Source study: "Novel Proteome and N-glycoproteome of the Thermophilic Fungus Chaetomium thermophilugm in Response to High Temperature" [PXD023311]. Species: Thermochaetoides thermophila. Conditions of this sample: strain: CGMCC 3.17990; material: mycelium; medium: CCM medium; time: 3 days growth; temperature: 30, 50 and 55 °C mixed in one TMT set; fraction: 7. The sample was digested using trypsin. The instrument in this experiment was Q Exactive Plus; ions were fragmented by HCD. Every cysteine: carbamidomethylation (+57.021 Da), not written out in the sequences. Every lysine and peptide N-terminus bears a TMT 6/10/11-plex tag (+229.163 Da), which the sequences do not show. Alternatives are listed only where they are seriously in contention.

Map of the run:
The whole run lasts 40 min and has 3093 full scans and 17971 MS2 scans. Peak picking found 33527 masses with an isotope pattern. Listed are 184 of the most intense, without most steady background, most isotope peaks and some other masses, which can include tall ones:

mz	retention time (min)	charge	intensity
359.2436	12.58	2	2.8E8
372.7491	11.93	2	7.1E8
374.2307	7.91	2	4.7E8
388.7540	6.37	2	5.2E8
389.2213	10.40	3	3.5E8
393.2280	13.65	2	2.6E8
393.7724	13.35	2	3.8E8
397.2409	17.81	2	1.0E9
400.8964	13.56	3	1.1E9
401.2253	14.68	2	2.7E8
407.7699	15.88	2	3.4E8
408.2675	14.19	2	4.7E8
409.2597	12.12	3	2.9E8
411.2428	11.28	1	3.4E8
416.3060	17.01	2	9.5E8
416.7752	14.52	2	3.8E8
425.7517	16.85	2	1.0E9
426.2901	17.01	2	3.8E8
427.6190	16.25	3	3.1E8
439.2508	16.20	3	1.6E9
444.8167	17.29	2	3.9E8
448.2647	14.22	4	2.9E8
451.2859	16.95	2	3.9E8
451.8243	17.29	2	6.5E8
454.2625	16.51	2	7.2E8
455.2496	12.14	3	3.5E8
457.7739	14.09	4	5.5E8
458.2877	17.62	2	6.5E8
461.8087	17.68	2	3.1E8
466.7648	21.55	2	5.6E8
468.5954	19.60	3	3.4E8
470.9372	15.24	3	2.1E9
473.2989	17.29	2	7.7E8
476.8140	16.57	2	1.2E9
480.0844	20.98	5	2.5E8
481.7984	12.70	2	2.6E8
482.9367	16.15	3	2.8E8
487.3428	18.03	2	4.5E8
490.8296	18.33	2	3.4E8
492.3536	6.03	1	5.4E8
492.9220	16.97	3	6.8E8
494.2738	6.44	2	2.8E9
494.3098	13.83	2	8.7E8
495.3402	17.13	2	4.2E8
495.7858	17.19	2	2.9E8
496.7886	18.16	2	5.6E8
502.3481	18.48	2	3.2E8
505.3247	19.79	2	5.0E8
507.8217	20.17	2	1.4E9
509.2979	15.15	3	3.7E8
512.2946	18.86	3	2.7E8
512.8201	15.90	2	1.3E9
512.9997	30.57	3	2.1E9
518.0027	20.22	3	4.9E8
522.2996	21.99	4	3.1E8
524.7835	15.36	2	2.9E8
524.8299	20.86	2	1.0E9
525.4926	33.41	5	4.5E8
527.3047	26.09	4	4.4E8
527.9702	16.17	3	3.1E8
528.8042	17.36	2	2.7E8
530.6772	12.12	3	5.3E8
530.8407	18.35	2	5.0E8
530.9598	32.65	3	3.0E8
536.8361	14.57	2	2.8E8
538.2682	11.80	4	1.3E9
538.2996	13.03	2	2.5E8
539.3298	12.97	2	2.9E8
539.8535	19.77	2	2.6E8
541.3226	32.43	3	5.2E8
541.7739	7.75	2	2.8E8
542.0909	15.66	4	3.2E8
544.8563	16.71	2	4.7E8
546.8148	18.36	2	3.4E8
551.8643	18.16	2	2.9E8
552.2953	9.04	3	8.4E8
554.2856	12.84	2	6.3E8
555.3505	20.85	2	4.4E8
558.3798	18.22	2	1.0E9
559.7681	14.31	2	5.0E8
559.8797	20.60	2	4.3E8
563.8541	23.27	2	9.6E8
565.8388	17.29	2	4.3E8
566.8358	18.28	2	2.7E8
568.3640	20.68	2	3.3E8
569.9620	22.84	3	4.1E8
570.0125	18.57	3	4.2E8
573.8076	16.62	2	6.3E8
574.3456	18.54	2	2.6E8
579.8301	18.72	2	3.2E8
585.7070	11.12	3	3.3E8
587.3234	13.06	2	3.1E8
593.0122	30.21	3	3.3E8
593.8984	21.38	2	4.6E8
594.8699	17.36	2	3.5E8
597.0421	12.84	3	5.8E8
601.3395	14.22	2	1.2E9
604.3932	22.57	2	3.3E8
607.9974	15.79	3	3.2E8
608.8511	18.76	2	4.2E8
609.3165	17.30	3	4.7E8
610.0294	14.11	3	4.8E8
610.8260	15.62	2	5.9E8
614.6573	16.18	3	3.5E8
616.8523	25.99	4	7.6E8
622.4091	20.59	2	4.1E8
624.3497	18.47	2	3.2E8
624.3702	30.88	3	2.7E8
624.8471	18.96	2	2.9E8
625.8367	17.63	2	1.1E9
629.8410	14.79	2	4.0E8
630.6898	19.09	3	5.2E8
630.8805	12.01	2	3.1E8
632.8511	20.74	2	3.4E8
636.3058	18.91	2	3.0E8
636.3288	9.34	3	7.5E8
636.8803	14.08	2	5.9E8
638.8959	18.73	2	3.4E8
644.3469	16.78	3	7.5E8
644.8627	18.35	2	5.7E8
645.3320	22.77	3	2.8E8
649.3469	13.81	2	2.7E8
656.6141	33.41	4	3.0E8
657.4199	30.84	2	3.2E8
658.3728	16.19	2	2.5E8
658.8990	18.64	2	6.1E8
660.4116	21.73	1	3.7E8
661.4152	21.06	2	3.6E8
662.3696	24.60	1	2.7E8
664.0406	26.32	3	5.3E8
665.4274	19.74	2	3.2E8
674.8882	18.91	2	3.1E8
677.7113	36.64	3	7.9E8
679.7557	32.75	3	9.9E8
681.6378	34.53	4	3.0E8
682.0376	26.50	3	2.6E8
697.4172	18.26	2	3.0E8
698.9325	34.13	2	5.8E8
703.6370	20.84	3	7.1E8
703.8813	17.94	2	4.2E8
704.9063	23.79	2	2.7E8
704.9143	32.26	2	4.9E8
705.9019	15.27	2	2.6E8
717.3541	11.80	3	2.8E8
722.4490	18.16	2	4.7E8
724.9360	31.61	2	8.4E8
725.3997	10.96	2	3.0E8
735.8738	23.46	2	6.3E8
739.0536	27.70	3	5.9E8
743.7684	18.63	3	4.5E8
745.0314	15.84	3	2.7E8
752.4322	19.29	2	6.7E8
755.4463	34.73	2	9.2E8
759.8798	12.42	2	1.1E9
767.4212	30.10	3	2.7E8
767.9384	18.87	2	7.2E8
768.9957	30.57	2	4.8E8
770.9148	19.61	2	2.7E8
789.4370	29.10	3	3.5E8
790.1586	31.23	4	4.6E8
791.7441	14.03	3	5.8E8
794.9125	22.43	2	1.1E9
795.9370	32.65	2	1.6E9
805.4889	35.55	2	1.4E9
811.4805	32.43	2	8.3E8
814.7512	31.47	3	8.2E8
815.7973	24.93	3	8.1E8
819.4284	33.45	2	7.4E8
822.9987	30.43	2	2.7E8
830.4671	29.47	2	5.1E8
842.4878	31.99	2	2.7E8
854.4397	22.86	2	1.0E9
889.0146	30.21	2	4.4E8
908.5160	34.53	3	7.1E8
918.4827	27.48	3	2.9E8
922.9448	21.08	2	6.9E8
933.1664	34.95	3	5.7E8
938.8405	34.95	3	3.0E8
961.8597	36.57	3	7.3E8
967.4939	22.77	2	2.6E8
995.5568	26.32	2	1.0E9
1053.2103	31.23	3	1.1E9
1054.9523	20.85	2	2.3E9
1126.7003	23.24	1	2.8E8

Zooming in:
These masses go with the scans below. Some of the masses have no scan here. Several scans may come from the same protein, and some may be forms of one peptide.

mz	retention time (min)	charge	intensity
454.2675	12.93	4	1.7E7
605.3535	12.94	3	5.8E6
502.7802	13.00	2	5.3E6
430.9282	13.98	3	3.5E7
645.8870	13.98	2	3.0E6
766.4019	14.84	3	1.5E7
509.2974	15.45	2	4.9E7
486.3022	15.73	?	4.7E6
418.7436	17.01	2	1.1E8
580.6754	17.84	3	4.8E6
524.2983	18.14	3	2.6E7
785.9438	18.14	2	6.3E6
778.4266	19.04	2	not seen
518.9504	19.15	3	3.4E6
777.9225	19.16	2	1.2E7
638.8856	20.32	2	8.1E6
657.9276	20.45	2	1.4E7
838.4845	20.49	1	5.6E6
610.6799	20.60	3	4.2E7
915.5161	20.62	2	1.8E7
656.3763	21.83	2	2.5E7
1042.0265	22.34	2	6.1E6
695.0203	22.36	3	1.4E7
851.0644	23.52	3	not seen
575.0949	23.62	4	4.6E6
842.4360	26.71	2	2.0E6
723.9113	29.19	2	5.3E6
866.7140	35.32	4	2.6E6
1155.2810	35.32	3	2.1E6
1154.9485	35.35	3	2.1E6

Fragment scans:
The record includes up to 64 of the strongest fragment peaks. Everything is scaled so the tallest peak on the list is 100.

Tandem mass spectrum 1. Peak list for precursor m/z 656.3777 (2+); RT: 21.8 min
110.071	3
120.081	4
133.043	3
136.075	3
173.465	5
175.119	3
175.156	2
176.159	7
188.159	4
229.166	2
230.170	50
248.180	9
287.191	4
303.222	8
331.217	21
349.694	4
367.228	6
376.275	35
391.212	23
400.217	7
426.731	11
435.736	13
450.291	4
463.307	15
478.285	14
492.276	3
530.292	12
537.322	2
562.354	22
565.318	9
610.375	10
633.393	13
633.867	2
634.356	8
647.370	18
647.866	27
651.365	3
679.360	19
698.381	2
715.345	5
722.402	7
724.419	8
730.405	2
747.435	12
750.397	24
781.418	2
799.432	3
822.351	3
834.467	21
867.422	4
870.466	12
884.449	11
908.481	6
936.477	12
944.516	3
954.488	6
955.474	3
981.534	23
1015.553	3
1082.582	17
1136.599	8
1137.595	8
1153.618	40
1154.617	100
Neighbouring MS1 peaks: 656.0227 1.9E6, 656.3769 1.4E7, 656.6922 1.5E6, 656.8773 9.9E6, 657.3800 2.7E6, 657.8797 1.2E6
Possible peptides: {"TFSNAWK": 0.99}
Protein: Uncharacterized protein (CTHT_0070440, G0SHL3, Chaetomium thermophilum)
Matched peaks: 376.275 y1 | 562.354 y2 | 633.393 y3 | 747.435 y4 | 834.467 y5 | 981.534 y6 | 331.217 b1 | 478.285 b2 | 565.318 b3 | 679.360 b4 | 750.397 b5 | 936.477 b6 | 730.405 y4-NH3 | 303.222 a1 | 450.291 a2 | 537.322 a3 | 651.365 a4 | 722.402 a5 | 908.481 a6 | 647.370 parent-H2O²⁺ | 647.866 parent-NH3²⁺ | 120.081 imm. F | 230.170 intact tag

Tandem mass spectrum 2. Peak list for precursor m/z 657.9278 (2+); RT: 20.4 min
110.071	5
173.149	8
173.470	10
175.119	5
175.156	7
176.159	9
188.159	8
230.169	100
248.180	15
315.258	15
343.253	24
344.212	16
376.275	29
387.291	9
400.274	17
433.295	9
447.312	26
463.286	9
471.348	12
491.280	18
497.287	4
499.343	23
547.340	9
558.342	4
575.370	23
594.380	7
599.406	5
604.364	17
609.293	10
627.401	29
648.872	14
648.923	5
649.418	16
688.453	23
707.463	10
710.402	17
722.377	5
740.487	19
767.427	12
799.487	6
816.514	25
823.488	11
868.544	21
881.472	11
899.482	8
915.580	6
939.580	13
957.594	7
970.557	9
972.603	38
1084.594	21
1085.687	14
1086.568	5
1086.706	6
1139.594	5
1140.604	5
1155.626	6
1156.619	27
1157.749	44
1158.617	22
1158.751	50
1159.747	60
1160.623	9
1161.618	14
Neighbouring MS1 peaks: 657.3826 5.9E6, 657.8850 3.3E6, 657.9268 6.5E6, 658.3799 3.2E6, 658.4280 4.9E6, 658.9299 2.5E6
Possible peptides: {"LGVQLQAK": 0.99}
Protein: Clustered mitochondria protein homolog (CLU1, G0S6Y4, Chaetomium thermophilum)
Matched peaks: 376.275 y1 | 447.312 y2 | 575.370 y3 | 688.453 y4 | 816.514 y5 | 915.580 y6 | 972.603 y7 | 343.253 b1 | 400.274 b2 | 499.343 b3 | 627.401 b4 | 740.487 b5 | 868.544 b6 | 939.580 b7 | 558.342 y3-NH3 | 799.487 y5-NH3 | 315.258 a1 | 471.348 a3 | 599.406 a4 | 648.923 parent-H2O²⁺ | 649.418 parent-NH3²⁺ | 230.169 intact tag

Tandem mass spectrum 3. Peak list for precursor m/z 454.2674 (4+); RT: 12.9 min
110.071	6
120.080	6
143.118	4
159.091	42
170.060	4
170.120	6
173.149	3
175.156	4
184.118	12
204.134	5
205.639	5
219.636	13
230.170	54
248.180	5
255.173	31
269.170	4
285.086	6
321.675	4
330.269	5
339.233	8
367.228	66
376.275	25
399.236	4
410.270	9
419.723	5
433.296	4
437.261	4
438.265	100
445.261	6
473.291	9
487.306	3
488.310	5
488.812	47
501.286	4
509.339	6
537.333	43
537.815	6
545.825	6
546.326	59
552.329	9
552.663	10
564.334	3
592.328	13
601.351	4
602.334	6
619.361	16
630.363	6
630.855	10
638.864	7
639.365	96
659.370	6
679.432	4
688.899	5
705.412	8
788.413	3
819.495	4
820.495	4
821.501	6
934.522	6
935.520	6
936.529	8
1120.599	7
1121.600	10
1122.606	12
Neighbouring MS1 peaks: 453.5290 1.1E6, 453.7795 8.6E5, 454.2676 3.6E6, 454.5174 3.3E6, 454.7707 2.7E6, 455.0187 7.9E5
Possible peptides: {"HAVWDKENK": 0.99}
Protein: Clustered mitochondria protein homolog (CLU1, G0S6Y4, Chaetomium thermophilum)
Matched peaks: 376.275 y1 | 619.361 y3 | 488.812 y4²⁺ | 546.326 y5²⁺ | 639.365 y6²⁺ | 688.899 y7²⁺ | 367.228 b1 | 184.118 b1²⁺ | 438.265 b2 | 219.636 b2²⁺ | 537.333 b3 | 269.170 b3²⁺ | 419.723 b5²⁺ | 399.236 b6³⁺ | 473.291 y2-NH3 | 601.351 y3-H2O | 602.334 y3-NH3 | 537.815 y5-NH3²⁺ | 630.363 y6-H2O²⁺ | 630.855 y6-NH3²⁺ | 339.233 a1 | 410.270 a2 | 509.339 a3 | 487.306 int. KE | 659.370 int. WDK | 788.413 int. WDKE | 110.071 imm. H | 159.091 imm. W | 230.170 intact tag

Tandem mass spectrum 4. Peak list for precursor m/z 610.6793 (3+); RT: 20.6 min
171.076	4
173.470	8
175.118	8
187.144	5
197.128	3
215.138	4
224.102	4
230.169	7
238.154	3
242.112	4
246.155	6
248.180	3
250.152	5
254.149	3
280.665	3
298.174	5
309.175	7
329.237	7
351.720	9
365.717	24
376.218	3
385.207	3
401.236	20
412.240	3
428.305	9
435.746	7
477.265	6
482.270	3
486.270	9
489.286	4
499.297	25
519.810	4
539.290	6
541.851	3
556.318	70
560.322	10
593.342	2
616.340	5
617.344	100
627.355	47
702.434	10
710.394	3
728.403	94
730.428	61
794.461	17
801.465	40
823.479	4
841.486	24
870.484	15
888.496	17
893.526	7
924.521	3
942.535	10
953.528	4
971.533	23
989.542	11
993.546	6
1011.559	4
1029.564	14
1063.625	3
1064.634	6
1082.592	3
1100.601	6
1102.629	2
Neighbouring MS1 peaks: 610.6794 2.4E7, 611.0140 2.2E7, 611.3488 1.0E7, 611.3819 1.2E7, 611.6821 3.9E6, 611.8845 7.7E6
Possible peptides: {"TTGAGIASTLTAGPGVAR": 0.99}
Protein: Sm protein B (CTHT_0072980, G0SHQ3, Chaetomium thermophilum)
Matched peaks: 175.118 y1 | 246.155 y2 | 499.297 y5 | 250.152 y5²⁺ | 556.318 y6 | 627.355 y7 | 728.403 y8 | 841.486 y9 | 942.535 y10 | 1029.564 y11 | 1100.601 y12 | 489.286 b3 | 560.322 b4 | 617.344 b5 | 730.428 b6 | 801.465 b7 | 888.496 b8 | 989.542 b9 | 1102.629 b10 | 482.270 y5-NH3 | 539.290 y6-NH3 | 710.394 y8-H2O | 823.479 y9-H2O | 412.240 y9-H2O²⁺ | 924.521 y10-H2O | 1011.559 y11-H2O | 1082.592 y12-H2O | 870.484 b8-H2O | 971.533 b9-H2O | 702.434 a6 | 187.144 int. TL-CO | 197.128 int. TL-H2O | 215.138 int. TL | 254.149 int. PGV | 230.169 intact tag

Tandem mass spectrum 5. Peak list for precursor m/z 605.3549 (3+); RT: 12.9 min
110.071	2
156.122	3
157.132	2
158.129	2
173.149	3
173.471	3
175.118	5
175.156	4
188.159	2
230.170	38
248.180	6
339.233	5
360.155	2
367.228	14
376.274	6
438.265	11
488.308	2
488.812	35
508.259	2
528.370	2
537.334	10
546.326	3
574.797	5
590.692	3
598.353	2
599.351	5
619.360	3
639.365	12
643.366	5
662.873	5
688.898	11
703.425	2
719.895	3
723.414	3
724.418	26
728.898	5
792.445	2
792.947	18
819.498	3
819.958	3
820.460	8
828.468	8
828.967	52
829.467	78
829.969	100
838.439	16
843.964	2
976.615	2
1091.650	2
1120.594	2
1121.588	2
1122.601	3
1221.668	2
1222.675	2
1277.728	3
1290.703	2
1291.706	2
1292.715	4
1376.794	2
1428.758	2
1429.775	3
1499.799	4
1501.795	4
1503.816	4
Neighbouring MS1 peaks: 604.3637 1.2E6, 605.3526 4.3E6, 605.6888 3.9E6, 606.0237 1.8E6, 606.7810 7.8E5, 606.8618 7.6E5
The same neutral mass as scan 3, at another charge and at about the same time. The peaks in common include scan 3's b2, b3, y1, y3, y4²⁺, y5²⁺, y6²⁺ and y7²⁺.
Possible peptides: {"HAVWDKENK": 0.99}
Protein: Clustered mitochondria protein homolog (CLU1, G0S6Y4, Chaetomium thermophilum)
Matched peaks: 376.274 y1 | 619.360 y3 | 976.615 y4 | 488.812 y4²⁺ | 1091.650 y5 | 546.326 y5²⁺ | 1277.728 y6 | 639.365 y6²⁺ | 1376.794 y7 | 688.898 y7²⁺ | 724.418 y8²⁺ | 367.228 b1 | 438.265 b2 | 537.334 b3 | 723.414 b4 | 838.439 b5 | 598.353 b6²⁺ | 662.873 b7²⁺ | 719.895 b8²⁺ | 339.233 a1 | 599.351 parent-H2O³⁺ | 110.071 imm. H | 230.170 intact tag

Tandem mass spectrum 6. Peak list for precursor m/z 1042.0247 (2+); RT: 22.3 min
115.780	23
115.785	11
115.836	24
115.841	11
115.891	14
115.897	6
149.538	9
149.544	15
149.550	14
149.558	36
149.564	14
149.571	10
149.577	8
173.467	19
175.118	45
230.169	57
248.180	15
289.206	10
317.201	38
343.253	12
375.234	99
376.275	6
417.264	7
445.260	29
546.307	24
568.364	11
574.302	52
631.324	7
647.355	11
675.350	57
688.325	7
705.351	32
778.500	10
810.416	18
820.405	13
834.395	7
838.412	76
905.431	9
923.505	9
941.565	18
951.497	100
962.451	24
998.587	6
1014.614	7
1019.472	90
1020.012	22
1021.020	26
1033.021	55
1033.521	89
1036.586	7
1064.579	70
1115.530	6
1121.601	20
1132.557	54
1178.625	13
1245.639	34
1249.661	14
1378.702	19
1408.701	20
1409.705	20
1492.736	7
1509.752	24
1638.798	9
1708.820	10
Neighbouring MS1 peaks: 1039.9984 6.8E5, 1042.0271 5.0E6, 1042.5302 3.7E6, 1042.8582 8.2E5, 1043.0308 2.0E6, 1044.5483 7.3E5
Possible peptides: {"SQETYLLGGAENTDSLR": 0.99}
Protein: Clustered mitochondria protein homolog (CLU1, G0S6Y4, Chaetomium thermophilum)
Matched peaks: 175.118 y1 | 375.234 y3 | 705.351 y6 | 834.395 y7 | 905.431 y8 | 962.451 y9 | 1019.472 y10 | 1132.557 y11 | 1245.639 y12 | 1408.701 y13 | 1509.752 y14 | 1638.798 y15 | 317.201 b1 | 445.260 b2 | 574.302 b3 | 675.350 b4 | 838.412 b5 | 951.497 b6 | 1064.579 b7 | 1121.601 b8 | 1178.625 b9 | 1249.661 b10 | 1378.702 b11 | 1492.736 b12 | 1708.820 b14 | 688.325 y6-NH3 | 1115.530 y11-NH3 | 820.405 b5-H2O | 289.206 a1 | 417.264 a2 | 546.307 a3 | 647.355 a4 | 810.416 a5 | 923.505 a6 | 1036.586 a7 | 1033.021 parent-H2O²⁺ | 1033.521 parent-NH3²⁺ | 230.169 intact tag | 1409.705 y13 iso1

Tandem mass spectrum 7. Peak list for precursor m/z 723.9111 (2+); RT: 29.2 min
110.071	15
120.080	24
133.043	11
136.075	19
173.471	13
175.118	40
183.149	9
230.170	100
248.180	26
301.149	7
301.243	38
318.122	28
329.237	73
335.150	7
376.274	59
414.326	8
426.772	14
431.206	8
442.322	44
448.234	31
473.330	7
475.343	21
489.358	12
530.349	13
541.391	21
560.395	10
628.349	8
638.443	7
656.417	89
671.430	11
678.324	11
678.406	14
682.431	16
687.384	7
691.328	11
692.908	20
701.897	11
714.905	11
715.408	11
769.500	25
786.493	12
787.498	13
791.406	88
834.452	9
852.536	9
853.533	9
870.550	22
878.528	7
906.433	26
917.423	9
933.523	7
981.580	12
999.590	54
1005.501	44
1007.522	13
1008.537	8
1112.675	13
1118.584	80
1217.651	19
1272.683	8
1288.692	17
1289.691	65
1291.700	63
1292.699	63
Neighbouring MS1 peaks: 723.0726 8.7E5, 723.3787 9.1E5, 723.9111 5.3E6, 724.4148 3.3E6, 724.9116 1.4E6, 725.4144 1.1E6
Possible peptides: {"VIVDLTEICR": 0.99}
Protein: Zn(2)-C6 fungal-type domain-containing protein (CTHT_0037920, G0S884, Chaetomium thermophilum)
Matched peaks: 175.118 y1 | 335.150 y2 | 448.234 y3 | 678.324 y5 | 791.406 y6 | 906.433 y7 | 1005.501 y8 | 1118.584 y9 | 329.237 b1 | 442.322 b2 | 541.391 b3 | 656.417 b4 | 769.500 b5 | 870.550 b6 | 999.590 b7 | 1112.675 b8 | 318.122 y2-NH3 | 431.206 y3-NH3 | 852.536 b6-H2O | 981.580 b7-H2O | 301.243 a1 | 414.326 a2 | 714.905 parent-H2O²⁺ | 133.043 imm. C(cam) | 230.170 intact tag | 715.408 parent-H2O²⁺ iso1 | 853.533 b6-H2O iso1

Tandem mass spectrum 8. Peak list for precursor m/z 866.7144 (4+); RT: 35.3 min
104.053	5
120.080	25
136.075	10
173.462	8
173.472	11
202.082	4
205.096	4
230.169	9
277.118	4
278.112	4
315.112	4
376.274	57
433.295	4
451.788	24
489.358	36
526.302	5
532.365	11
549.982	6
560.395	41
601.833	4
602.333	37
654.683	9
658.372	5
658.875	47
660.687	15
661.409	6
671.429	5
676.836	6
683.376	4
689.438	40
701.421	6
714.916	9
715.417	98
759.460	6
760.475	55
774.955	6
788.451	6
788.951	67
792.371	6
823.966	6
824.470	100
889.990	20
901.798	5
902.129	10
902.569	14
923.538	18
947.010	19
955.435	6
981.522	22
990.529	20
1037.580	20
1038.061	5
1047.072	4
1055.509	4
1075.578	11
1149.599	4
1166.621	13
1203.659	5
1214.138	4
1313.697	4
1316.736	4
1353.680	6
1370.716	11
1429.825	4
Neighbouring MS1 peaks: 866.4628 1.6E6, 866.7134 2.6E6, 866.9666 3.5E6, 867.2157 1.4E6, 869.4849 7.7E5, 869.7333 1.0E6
Possible peptides: {"KTVN(+0.98)GEDILFAMNSLGFENYAEALK with an M+1 precursor": 0.90}
Protein: Putative transcriptional activator hap3 protein (CTHT_0053940, G0SBK8, Chaetomium thermophilum)
Matched peaks: 376.274 y1 | 489.358 y2 | 560.395 y3 | 689.438 y4 | 760.475 y5 | 923.538 y6 | 1037.580 y7 | 1166.621 y8 | 1313.697 y9 | 1370.716 y10 | 902.569 b4 | 451.788 b4²⁺ | 1203.659 b7 | 602.333 b7²⁺ | 1316.736 b8 | 658.875 b8²⁺ | 1429.825 b9 | 715.417 b9²⁺ | 788.951 b10²⁺ | 824.470 b11²⁺ | 889.990 b12²⁺ | 947.010 b13²⁺ | 990.529 b14²⁺ | 1047.072 b15²⁺ | 1075.578 b16²⁺ | 671.429 y4-H2O | 1149.599 y8-NH3 | 1353.680 y10-NH3 | 981.522 b14-H2O²⁺ | 1038.061 b15-H2O²⁺ | 202.082 int. NS | 205.096 int. GF | 277.118 int. FE | 278.112 int. NY | 104.053 imm. M | 120.080 imm. F | 136.075 imm. Y | 230.169 intact tag

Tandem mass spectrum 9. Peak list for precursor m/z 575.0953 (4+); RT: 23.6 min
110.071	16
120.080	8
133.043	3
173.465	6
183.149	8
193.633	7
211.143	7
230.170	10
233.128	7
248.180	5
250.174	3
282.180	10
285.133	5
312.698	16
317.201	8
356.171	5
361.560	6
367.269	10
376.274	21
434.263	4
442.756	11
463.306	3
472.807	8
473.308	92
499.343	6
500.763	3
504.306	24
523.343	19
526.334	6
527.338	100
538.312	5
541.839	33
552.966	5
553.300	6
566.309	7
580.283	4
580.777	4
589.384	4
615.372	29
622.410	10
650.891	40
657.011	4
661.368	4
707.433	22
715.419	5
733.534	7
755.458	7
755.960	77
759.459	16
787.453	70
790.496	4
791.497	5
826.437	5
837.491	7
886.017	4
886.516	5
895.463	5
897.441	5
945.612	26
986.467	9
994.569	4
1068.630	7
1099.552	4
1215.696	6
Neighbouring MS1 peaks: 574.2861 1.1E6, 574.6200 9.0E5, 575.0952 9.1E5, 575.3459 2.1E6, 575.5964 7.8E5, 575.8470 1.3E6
Possible peptides: {"SPLPYPLAFHPDKK": 0.99}
Protein: Vacuolar protein sorting/targeting protein 10 (CTHT_0009300, G0S0A2, Chaetomium thermophilum)
Matched peaks: 376.274 y1 | 733.534 y2 | 367.269 y2²⁺ | 945.612 y4 | 473.308 y4²⁺ | 541.839 y5²⁺ | 361.560 y5³⁺ | 615.372 y6²⁺ | 650.891 y7²⁺ | 434.263 y7³⁺ | 707.433 y8²⁺ | 755.960 y9²⁺ | 504.306 y9³⁺ | 837.491 y10²⁺ | 886.017 y11²⁺ | 317.201 b1 | 527.338 b3 | 787.453 b5 | 1068.630 b8 | 1215.696 b9 | 499.343 a3 | 759.459 a5 | 183.149 int. PL-CO | 211.143 int. PL | 282.180 int. PLA | 285.133 int. FH | 356.171 int. AFH | 566.309 int. PLAFH | 110.071 imm. H | 120.080 imm. F | 230.170 intact tag | 886.516 y11²⁺ iso1

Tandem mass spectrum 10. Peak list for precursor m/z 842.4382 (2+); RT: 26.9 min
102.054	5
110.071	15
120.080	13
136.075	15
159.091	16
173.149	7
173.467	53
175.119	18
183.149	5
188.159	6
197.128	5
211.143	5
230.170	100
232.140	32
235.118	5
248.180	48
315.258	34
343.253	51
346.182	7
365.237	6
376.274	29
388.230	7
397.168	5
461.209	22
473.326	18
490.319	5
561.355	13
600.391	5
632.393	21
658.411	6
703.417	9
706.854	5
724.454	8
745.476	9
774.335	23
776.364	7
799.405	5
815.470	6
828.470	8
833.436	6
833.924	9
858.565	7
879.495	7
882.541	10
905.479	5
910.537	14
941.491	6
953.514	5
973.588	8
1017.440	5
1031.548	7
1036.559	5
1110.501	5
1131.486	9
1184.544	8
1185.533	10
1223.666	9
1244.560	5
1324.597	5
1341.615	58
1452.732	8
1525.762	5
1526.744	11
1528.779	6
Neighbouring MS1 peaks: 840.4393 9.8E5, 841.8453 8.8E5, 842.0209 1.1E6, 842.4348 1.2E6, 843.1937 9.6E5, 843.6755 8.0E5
Possible peptides: {"LPLNGWPTDNN(+0.98)GR": 0.55, "LPLNGWPTDN(+0.98)NGR": 0.45}
Too few site-determining ions to place the modification firmly.
Protein: Methyltransferase-like protein (CTHT_0058360, G0SCT5, Chaetomium thermophilum)
Matched peaks, taking the likeliest candidate: 175.119 y1 | 232.140 y2 | 461.209 y4 | 774.335 y7 | 1017.440 y9 | 1131.486 y10 | 1244.560 y11 | 1341.615 y12 | 343.253 b1 | 724.454 b5 | 910.537 b6 | 1223.666 b9 | 1452.732 b11 | 1324.597 y12-NH3 | 315.258 a1 | 882.541 a6 | 833.436 parent-H2O²⁺ | 833.924 parent-NH3²⁺ | 159.091 imm. W | 230.170 intact tag

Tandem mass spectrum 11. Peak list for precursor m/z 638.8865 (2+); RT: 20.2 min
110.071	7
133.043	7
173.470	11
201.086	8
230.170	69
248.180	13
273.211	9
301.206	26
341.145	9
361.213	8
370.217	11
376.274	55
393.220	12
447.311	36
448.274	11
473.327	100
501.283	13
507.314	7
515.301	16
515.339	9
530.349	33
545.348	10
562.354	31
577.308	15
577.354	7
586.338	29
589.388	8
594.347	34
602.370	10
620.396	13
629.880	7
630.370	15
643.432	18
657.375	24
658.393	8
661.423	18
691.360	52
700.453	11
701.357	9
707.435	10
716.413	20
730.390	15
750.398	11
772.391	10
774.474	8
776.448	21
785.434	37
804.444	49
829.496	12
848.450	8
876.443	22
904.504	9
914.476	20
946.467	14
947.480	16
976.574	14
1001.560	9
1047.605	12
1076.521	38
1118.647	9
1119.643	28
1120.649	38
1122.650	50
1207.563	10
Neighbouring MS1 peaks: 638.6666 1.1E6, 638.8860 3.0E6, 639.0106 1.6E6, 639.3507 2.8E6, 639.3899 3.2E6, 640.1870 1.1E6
Possible peptides: {"AFENIPK": 0.99}
Protein: Vacuolar protein sorting/targeting protein 10 (CTHT_0009300, G0S0A2, Chaetomium thermophilum)
Matched peaks: 376.274 y1 | 473.327 y2 | 700.453 y4 | 829.496 y5 | 301.206 b1 | 448.274 b2 | 691.360 b4 | 804.444 b5 | 273.211 a1 | 776.448 a5 | 629.880 parent-H2O²⁺ | 630.370 parent-NH3²⁺ | 230.170 intact tag

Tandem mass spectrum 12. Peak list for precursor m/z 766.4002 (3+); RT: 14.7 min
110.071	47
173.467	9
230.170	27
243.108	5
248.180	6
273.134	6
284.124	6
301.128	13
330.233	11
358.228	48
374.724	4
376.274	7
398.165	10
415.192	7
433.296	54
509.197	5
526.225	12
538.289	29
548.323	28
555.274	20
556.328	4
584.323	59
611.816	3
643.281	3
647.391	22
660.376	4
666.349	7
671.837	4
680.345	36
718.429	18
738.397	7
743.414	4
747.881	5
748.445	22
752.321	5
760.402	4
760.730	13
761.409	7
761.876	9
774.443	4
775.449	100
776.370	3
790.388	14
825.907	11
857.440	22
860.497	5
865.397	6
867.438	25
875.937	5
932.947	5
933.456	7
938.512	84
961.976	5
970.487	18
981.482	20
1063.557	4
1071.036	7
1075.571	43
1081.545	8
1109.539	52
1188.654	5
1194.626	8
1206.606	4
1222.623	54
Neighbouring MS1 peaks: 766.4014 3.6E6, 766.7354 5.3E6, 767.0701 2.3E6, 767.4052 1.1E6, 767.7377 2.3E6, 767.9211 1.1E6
Possible peptides: {"QPEPGENQIHYGAVDGK": 0.99}
Protein: Clustered mitochondria protein homolog (CLU1, G0S6Y4, Chaetomium thermophilum)
Matched peaks: 376.274 y1 | 433.296 y2 | 548.323 y3 | 647.391 y4 | 718.429 y5 | 775.449 y6 | 938.512 y7 | 1075.571 y8 | 538.289 y8²⁺ | 1188.654 y9 | 857.440 y14²⁺ | 970.487 y16²⁺ | 358.228 b1 | 584.323 b3 | 738.397 b5 | 867.438 b6 | 981.482 b7 | 1109.539 b8 | 1222.623 b9 | 680.345 b10²⁺ | 761.876 b11²⁺ | 790.388 b12²⁺ | 825.907 b13²⁺ | 932.947 b15²⁺ | 961.976 y16-NH3²⁺ | 671.837 b10-NH3²⁺ | 330.233 a1 | 556.328 a3 | 1081.545 a8 | 1194.626 a9 | 760.402 parent-H2O³⁺ | 760.730 parent-NH3³⁺ | 243.108 int. NQ | 273.134 int. HY-CO | 284.124 int. EPG | 301.128 int. HY | 398.165 int. PGEN | 526.225 int. PGENQ | 110.071 imm. H | 230.170 intact tag | 933.456 b15²⁺ iso1

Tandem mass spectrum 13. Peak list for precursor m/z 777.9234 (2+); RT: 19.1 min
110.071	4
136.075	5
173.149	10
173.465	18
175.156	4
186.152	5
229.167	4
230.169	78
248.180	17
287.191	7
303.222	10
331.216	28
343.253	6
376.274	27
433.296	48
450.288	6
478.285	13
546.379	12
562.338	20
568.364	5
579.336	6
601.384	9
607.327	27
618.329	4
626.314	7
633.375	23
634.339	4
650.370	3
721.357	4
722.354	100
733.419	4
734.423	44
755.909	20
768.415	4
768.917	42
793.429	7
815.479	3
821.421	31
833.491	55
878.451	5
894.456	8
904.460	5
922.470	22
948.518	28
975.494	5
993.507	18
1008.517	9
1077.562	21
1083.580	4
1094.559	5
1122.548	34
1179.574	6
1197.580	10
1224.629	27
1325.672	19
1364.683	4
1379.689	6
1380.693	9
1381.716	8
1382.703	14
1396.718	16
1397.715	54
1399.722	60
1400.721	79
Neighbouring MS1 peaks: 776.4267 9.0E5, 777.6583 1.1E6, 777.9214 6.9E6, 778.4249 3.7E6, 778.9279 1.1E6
Possible peptides: {"TFEDVTAEGK": 0.99}
Protein: Vacuolar protein sorting/targeting protein 10 (CTHT_0009300, G0S0A2, Chaetomium thermophilum)
Matched peaks: 376.274 y1 | 433.296 y2 | 562.338 y3 | 633.375 y4 | 734.423 y5 | 833.491 y6 | 948.518 y7 | 1077.562 y8 | 1224.629 y9 | 331.216 b1 | 478.285 b2 | 607.327 b3 | 722.354 b4 | 821.421 b5 | 922.470 b6 | 993.507 b7 | 1122.548 b8 | 1179.574 b9 | 815.479 y6-H2O | 904.460 b6-H2O | 975.494 b7-H2O | 303.222 a1 | 450.288 a2 | 579.336 a3 | 793.429 a5 | 1094.559 a8 | 768.917 parent-H2O²⁺ | 230.169 intact tag

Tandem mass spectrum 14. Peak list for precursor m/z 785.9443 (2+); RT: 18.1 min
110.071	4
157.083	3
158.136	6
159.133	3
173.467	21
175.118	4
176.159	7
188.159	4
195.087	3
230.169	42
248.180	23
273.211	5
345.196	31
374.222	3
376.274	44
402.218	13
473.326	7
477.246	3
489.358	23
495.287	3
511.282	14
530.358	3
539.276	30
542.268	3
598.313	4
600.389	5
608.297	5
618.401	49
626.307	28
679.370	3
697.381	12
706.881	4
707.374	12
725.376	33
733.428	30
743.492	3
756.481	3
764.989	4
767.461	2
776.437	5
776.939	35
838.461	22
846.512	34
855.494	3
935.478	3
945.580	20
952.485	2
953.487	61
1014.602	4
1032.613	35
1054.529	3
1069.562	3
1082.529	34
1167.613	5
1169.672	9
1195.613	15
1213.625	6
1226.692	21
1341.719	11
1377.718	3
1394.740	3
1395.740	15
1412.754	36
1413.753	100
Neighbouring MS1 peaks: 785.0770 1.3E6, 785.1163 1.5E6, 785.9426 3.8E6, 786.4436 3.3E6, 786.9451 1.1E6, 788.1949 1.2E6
Possible peptides: {"DGHSVIDEIK": 0.99}
Protein: Uncharacterized protein (CTHT_0070440, G0SHL3, Chaetomium thermophilum)
Matched peaks: 376.274 y1 | 489.358 y2 | 618.401 y3 | 733.428 y4 | 846.512 y5 | 945.580 y6 | 1032.613 y7 | 1169.672 y8 | 1226.692 y9 | 345.196 b1 | 402.218 b2 | 539.276 b3 | 626.307 b4 | 725.376 b5 | 838.461 b6 | 953.487 b7 | 477.246 b7²⁺ | 1082.529 b8 | 1195.613 b9 | 598.313 b9²⁺ | 600.389 y3-H2O | 1014.602 y7-H2O | 608.297 b4-H2O | 935.478 b7-H2O | 374.222 a2 | 511.282 a3 | 697.381 a5 | 1054.529 a8 | 1167.613 a9 | 776.939 parent-H2O²⁺ | 195.087 int. GH | 110.071 imm. H | 230.169 intact tag

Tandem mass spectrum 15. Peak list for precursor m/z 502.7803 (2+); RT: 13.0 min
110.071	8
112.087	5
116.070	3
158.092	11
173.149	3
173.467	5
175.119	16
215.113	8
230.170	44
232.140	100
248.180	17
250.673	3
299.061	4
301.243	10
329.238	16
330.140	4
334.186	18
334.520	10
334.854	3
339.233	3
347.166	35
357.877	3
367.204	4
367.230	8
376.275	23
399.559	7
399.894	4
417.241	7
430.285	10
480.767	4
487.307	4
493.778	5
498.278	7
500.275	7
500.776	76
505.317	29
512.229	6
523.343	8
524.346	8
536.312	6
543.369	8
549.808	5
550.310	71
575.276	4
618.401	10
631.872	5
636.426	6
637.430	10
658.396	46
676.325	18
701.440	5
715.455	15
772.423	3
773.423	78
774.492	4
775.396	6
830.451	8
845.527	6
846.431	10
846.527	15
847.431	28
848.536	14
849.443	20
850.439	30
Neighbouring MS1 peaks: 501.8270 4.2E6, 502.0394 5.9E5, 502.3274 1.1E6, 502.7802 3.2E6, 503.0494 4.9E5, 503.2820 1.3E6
Possible peptides: {"VTLN(+0.98)DGR": 0.99}
Protein: Sm protein B (CTHT_0072980, G0SHQ3, Chaetomium thermophilum)
Matched peaks: 175.119 y1 | 232.140 y2 | 347.166 y3 | 575.276 y5 | 676.325 y6 | 329.238 b1 | 430.285 b2 | 543.369 b3 | 658.396 b4 | 773.423 b5 | 830.451 b6 | 158.092 y1-NH3 | 215.113 y2-NH3 | 330.140 y3-NH3 | 301.243 a1 | 493.778 parent-H2O²⁺ | 112.087 imm. R-NH3 | 230.170 intact tag

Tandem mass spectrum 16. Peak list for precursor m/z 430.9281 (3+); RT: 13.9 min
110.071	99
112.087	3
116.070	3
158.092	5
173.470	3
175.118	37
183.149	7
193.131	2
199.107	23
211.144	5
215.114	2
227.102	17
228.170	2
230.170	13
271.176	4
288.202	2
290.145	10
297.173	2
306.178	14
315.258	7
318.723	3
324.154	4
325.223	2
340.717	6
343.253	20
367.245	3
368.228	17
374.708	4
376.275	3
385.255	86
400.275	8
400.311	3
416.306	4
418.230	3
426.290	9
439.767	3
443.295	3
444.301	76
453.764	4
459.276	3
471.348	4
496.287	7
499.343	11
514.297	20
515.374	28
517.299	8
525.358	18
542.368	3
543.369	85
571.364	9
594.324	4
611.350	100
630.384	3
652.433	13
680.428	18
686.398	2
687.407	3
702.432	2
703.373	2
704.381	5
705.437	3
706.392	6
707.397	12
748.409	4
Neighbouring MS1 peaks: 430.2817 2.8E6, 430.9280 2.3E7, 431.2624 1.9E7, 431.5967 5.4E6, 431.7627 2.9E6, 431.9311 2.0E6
Possible peptides: {"ITVHPEPIR": 0.99}
Protein: Uncharacterized protein (CTHT_0052720, G0SDR5, Chaetomium thermophilum)
Matched peaks: 175.118 y1 | 288.202 y2 | 385.255 y3 | 193.131 y3²⁺ | 514.297 y4 | 611.350 y5 | 306.178 y5²⁺ | 748.409 y6 | 374.708 y6²⁺ | 343.253 b1 | 444.301 b2 | 543.369 b3 | 680.428 b4 | 340.717 b4²⁺ | 453.764 b6²⁺ | 158.092 y1-NH3 | 271.176 y2-NH3 | 367.245 y3-H2O | 368.228 y3-NH3 | 496.287 y4-H2O | 594.324 y5-NH3 | 297.173 y5-H2O²⁺ | 426.290 b2-H2O | 525.358 b3-H2O | 315.258 a1 | 416.306 a2 | 515.374 a3 | 652.433 a4 | 183.149 int. PI-CO | 199.107 int. PE-CO | 211.144 int. PI | 227.102 int. PE | 324.154 int. PEP | 110.071 imm. H | 112.087 imm. R-NH3 | 230.170 intact tag

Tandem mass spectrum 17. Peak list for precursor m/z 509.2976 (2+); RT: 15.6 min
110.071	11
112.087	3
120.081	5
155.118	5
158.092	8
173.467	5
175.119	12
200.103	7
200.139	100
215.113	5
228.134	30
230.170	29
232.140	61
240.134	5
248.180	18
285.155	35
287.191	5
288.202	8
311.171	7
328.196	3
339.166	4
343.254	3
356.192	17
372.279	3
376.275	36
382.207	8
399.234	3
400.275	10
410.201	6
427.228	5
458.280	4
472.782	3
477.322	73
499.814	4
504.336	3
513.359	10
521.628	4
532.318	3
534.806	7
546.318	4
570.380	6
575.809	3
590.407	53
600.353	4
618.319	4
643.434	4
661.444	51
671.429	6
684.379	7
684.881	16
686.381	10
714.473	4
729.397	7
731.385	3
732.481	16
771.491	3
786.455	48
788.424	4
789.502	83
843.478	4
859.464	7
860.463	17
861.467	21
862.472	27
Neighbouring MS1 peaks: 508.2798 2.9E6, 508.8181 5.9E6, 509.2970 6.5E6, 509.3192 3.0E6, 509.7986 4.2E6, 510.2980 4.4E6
Possible peptides: {"GLLGTDGR": 0.99}
Protein: Clustered mitochondria protein homolog (CLU1, G0S6Y4, Chaetomium thermophilum)
Matched peaks: 175.119 y1 | 232.140 y2 | 618.319 y6 | 287.191 b1 | 400.275 b2 | 513.359 b3 | 570.380 b4 | 671.429 b5 | 786.455 b6 | 843.478 b7 | 158.092 y1-NH3 | 215.113 y2-NH3 | 372.279 a2 | 643.434 a5 | 112.087 imm. R-NH3 | 230.170 intact tag

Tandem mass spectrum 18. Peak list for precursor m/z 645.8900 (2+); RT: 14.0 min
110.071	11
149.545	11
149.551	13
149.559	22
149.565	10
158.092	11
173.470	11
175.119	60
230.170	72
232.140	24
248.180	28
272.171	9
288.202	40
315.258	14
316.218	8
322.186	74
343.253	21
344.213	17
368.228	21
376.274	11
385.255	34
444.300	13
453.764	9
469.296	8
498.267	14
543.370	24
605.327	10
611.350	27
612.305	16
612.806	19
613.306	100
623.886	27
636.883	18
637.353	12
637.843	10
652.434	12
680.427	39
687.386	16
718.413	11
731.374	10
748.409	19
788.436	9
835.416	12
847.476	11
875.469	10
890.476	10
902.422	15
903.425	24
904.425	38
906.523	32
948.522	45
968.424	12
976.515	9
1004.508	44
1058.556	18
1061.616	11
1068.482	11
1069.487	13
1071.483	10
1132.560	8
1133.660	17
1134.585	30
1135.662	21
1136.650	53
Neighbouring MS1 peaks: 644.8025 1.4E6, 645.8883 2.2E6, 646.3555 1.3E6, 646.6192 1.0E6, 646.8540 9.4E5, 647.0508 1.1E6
Same neutral mass as scan 16, at another charge and at about the same time. Recurring here: that scan's b3, b4, b6²⁺, y1, y2, y3, y5 and y6.
Possible peptides: {"ITVHPEPIR": 0.99}
Protein: Uncharacterized protein (CTHT_0052720, G0SDR5, Chaetomium thermophilum)
Matched peaks: 175.119 y1 | 288.202 y2 | 385.255 y3 | 611.350 y5 | 748.409 y6 | 847.476 y7 | 948.522 y8 | 343.253 b1 | 444.300 b2 | 543.370 b3 | 680.427 b4 | 906.523 b6 | 453.764 b6²⁺ | 158.092 y1-NH3 | 368.228 y3-NH3 | 315.258 a1 | 652.434 a4 | 636.883 parent-H2O²⁺ | 110.071 imm. H | 230.170 intact tag
Apparently also in the isolation window: NLTETSEIR, 2+, precursor 646.36. Ions: 605.327 y5 | 687.386 b4 | 788.436 b5 | 835.416 y7 | 875.469 b6 | 1004.508 b7

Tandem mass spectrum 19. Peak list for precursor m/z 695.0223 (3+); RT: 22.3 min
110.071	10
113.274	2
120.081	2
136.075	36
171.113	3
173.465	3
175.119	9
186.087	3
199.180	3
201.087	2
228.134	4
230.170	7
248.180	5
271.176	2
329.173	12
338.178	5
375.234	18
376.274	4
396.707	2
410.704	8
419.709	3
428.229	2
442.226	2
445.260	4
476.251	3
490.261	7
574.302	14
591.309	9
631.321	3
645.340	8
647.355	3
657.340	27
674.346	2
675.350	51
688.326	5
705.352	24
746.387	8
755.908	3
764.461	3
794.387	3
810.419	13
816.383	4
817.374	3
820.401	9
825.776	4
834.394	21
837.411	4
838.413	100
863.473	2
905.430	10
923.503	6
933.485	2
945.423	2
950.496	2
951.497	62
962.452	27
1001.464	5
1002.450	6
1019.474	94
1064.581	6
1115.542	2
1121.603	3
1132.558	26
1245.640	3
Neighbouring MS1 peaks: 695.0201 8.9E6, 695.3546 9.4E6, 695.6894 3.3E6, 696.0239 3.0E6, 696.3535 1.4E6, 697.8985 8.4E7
The same neutral mass as scan 6, at another charge and at about the same time. Shared peaks include scan 6's y3, y6, y7, y8, y9, y10, y11 and y12.
Possible peptides: {"SQETYLLGGAENTDSLR": 0.99}
Protein: Clustered mitochondria protein homolog (CLU1, G0S6Y4, Chaetomium thermophilum)
Matched peaks: 175.119 y1 | 375.234 y3 | 490.261 y4 | 591.309 y5 | 705.352 y6 | 834.394 y7 | 905.430 y8 | 962.452 y9 | 1019.474 y10 | 1132.558 y11 | 1245.640 y12 | 445.260 b2 | 574.302 b3 | 675.350 b4 | 838.413 b5 | 951.497 b6 | 1064.581 b7 | 1121.603 b8 | 271.176 y2-NH3 | 688.326 y6-NH3 | 816.383 y7-H2O | 817.374 y7-NH3 | 945.423 y9-NH3 | 1001.464 y10-H2O | 1002.450 y10-NH3 | 428.229 b2-NH3 | 657.340 b4-H2O | 820.401 b5-H2O | 933.485 b6-H2O | 647.355 a4 | 810.419 a5 | 923.503 a6 | 171.113 int. LG | 186.087 int. GGA | 201.087 int. AE | 228.134 int. LGG | 136.075 imm. Y | 230.170 intact tag

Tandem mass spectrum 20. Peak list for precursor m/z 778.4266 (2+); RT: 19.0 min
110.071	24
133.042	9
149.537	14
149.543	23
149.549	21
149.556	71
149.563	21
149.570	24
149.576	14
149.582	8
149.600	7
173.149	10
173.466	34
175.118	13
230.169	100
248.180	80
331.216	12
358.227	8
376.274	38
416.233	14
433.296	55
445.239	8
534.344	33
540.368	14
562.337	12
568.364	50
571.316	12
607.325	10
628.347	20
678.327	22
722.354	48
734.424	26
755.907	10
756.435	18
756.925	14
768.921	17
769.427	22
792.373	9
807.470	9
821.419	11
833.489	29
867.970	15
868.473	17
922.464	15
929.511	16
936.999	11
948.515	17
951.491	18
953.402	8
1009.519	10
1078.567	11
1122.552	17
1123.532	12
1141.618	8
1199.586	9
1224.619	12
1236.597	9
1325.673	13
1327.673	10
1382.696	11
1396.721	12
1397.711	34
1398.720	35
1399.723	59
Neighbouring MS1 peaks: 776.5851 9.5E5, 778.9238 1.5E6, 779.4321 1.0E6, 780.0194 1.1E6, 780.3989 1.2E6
Possible peptides: {"TFEDVTAEGK with an M+1 precursor": 0.99}
Protein: Vacuolar protein sorting/targeting protein 10 (CTHT_0009300, G0S0A2, Chaetomium thermophilum)
Matched peaks: 376.274 y1 | 433.296 y2 | 562.337 y3 | 734.424 y5 | 833.489 y6 | 948.515 y7 | 1224.619 y9 | 331.216 b1 | 607.325 b3 | 722.354 b4 | 821.419 b5 | 922.464 b6 | 1122.552 b8 | 768.921 parent-H2O²⁺ | 230.169 intact tag | 769.427 parent-H2O²⁺ iso1

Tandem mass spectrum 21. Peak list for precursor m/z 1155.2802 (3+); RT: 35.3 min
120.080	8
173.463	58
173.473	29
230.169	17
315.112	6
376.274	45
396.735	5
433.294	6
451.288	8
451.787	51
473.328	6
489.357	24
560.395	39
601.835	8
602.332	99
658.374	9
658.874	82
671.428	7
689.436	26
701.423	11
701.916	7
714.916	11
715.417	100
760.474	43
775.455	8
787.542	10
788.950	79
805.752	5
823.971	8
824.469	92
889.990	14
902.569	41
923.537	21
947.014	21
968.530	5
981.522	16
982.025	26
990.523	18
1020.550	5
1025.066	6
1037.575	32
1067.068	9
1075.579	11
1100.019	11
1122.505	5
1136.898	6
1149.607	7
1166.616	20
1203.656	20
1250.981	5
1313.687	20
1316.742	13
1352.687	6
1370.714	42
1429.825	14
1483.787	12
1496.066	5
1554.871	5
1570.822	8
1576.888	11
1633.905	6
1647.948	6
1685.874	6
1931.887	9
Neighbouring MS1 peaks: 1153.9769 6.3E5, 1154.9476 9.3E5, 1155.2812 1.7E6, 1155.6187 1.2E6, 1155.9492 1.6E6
Possible peptides: {"KTVN(+0.98)GEDILFAMNSLGFENYAEALK with an M+1 precursor": 0.90}
Protein: Putative transcriptional activator hap3 protein (CTHT_0053940, G0SBK8, Chaetomium thermophilum)
Matched peaks: 376.274 y1 | 489.357 y2 | 560.395 y3 | 689.436 y4 | 760.474 y5 | 923.537 y6 | 1037.575 y7 | 1166.616 y8 | 1313.687 y9 | 1370.714 y10 | 1483.787 y11 | 1570.822 y12 | 787.542 b3 | 902.569 b4 | 451.787 b4²⁺ | 1203.656 b7 | 602.332 b7²⁺ | 1316.742 b8 | 658.874 b8²⁺ | 1429.825 b9 | 715.417 b9²⁺ | 1576.888 b10 | 788.950 b10²⁺ | 824.469 b11²⁺ | 889.990 b12²⁺ | 947.014 b13²⁺ | 990.523 b14²⁺ | 1075.579 b16²⁺ | 671.428 y4-H2O | 1020.550 y7-NH3 | 981.522 b14-H2O²⁺ | 1067.068 b16-NH3²⁺ | 120.080 imm. F | 230.169 intact tag | 982.025 b14-H2O²⁺ iso1

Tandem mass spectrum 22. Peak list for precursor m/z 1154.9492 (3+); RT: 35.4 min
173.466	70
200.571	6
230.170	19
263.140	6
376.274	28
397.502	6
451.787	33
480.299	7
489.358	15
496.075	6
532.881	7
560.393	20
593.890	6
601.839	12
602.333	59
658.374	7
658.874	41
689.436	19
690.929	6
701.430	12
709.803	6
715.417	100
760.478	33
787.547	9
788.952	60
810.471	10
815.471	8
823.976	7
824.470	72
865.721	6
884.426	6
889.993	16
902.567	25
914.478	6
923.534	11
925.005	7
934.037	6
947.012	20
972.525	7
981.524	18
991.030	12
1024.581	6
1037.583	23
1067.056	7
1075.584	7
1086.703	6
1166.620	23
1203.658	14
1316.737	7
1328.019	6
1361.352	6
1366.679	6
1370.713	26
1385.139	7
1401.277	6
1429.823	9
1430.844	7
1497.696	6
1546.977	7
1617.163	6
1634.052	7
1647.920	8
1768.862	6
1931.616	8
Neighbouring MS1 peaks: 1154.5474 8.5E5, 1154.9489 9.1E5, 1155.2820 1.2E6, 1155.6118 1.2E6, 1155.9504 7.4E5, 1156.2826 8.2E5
Possible peptides: {"KTVN(+0.98)GEDILFAMNSLGFENYAEALK": 0.98}
Protein: Putative transcriptional activator hap3 protein (CTHT_0053940, G0SBK8, Chaetomium thermophilum)
Matched peaks: 376.274 y1 | 489.358 y2 | 560.393 y3 | 689.436 y4 | 760.478 y5 | 923.534 y6 | 1037.583 y7 | 1166.620 y8 | 1370.713 y10 | 787.547 b3 | 902.567 b4 | 451.787 b4²⁺ | 480.299 b5²⁺ | 1203.658 b7 | 602.333 b7²⁺ | 1316.737 b8 | 658.874 b8²⁺ | 1429.823 b9 | 715.417 b9²⁺ | 788.952 b10²⁺ | 1647.920 b11 | 824.470 b11²⁺ | 889.993 b12²⁺ | 947.012 b13²⁺ | 1075.584 b16²⁺ | 815.471 b11-H2O²⁺ | 981.524 b14-H2O²⁺ | 1067.056 b16-NH3²⁺ | 230.170 intact tag

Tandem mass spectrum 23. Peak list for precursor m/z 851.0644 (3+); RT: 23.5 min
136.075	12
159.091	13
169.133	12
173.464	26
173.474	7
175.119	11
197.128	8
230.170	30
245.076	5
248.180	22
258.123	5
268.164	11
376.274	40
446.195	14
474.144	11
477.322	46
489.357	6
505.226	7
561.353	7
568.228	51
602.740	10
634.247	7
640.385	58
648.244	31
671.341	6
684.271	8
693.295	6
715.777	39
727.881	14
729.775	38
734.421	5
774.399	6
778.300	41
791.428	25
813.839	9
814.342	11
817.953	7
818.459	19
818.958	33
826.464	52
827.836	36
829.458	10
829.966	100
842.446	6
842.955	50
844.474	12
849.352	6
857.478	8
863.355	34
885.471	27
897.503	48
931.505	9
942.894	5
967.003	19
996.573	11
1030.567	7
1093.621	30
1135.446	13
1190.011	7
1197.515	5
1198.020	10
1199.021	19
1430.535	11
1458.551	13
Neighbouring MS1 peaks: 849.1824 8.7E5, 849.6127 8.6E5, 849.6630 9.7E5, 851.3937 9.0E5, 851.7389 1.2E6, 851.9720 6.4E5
Possible peptides: {"CDRDDEDCYPVAWYTK": 0.90}
Protein: Vacuolar protein sorting/targeting protein 10 (CTHT_0009300, G0S0A2, Chaetomium thermophilum)
Matched peaks: 376.274 y1 | 477.322 y2 | 640.385 y3 | 826.464 y4 | 897.503 y5 | 996.573 y6 | 1093.621 y7 | 505.226 b2 | 446.195 b5²⁺ | 1135.446 b7 | 568.228 b7²⁺ | 648.244 b8²⁺ | 1458.551 b9 | 729.775 b9²⁺ | 778.300 b10²⁺ | 827.836 b11²⁺ | 863.355 b12²⁺ | 169.133 int. PV-CO | 197.128 int. PV | 245.076 int. DE | 258.123 int. AW | 268.164 int. PVA | 136.075 imm. Y | 159.091 imm. W | 230.170 intact tag

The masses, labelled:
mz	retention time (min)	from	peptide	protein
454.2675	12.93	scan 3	HAVWDKENK	CLU1
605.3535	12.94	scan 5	HAVWDKENK	CLU1
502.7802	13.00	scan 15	VTLN(+0.98)DGR	Sm protein B (G0SHQ3)
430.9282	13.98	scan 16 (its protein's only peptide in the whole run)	ITVHPEPIR	Uncharacterized protein (G0SDR5) (rests on one peptide)
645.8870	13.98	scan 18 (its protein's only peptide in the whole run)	ITVHPEPIR	Uncharacterized protein (G0SDR5) (rests on one peptide)
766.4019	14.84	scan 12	QPEPGENQIHYGAVDGK	CLU1
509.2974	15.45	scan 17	GLLGTDGR	CLU1
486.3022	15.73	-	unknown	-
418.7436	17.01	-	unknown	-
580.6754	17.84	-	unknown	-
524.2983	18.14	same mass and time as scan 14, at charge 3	DGHSVIDEIK	Uncharacterized protein (G0SHL3)
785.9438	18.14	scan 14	DGHSVIDEIK	Uncharacterized protein (G0SHL3)
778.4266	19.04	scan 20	TFEDVTAEGK with an M+1 precursor	Vacuolar protein sorting/targeting protein 10 (G0S0A2)
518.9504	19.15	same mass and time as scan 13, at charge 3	TFEDVTAEGK	Vacuolar protein sorting/targeting protein 10 (G0S0A2)
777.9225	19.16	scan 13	TFEDVTAEGK	Vacuolar protein sorting/targeting protein 10 (G0S0A2)
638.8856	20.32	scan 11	AFENIPK	Vacuolar protein sorting/targeting protein 10 (G0S0A2)
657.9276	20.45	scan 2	LGVQLQAK	CLU1
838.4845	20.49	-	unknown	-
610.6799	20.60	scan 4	TTGAGIASTLTAGPGVAR	Sm protein B (G0SHQ3)
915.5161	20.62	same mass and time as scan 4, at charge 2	TTGAGIASTLTAGPGVAR	Sm protein B (G0SHQ3)
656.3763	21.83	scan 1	TFSNAWK	Uncharacterized protein (G0SHL3)
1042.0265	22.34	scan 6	SQETYLLGGAENTDSLR	CLU1
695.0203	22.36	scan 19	SQETYLLGGAENTDSLR	CLU1
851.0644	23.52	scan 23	CDRDDEDCYPVAWYTK	Vacuolar protein sorting/targeting protein 10 (G0S0A2)
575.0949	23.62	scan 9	SPLPYPLAFHPDKK	Vacuolar protein sorting/targeting protein 10 (G0S0A2)
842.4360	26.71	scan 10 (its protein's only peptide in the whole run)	LPLNGWPTDNN(+0.98)GR (site uncertain)	Methyltransferase-like protein (G0SCT5) (rests on one peptide)
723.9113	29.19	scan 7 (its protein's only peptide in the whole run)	VIVDLTEICR	Zn(2)-C6 fungal-type domain-containing protein (G0S884) (rests on one peptide)
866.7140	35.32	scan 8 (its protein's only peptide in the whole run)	KTVN(+0.98)GEDILFAMNSLGFENYAEALK with an M+1 precursor	Putative transcriptional activator hap3 protein (G0SBK8) (rests on one peptide)
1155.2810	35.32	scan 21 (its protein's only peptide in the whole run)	KTVN(+0.98)GEDILFAMNSLGFENYAEALK with an M+1 precursor	Putative transcriptional activator hap3 protein (G0SBK8) (rests on one peptide)
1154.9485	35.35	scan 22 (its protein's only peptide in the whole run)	KTVN(+0.98)GEDILFAMNSLGFENYAEALK	Putative transcriptional activator hap3 protein (G0SBK8) (rests on one peptide)

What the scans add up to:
- Scans 1 and 14: 2 peptides of Uncharacterized protein (CTHT_0070440, G0SHL3, Chaetomium thermophilum). These scans cover residues 315-324 and 375-381 of its 497 residues.
- Scans 2, 3, 5, 6, 12, 17 and 19: 5 peptides of Clustered mitochondria protein homolog (CLU1, G0S6Y4, Chaetomium thermophilum). These scans cover residues 321-337, 476-492, 517-525, 537-544 and 867-874 of its 1276 residues.
- Scans 4 and 15: 2 peptides of Sm protein B (CTHT_0072980, G0SHQ3, Chaetomium thermophilum). These scans cover residues 21-27 and 106-123 of its 211 residues.
- Scans 9, 11, 13, 20 and 23: 4 peptides of Vacuolar protein sorting/targeting protein 10 (CTHT_0009300, G0S0A2, Chaetomium thermophilum). These scans cover residues 35-41, 398-407, 811-824 and 834-849 of its 1528 residues.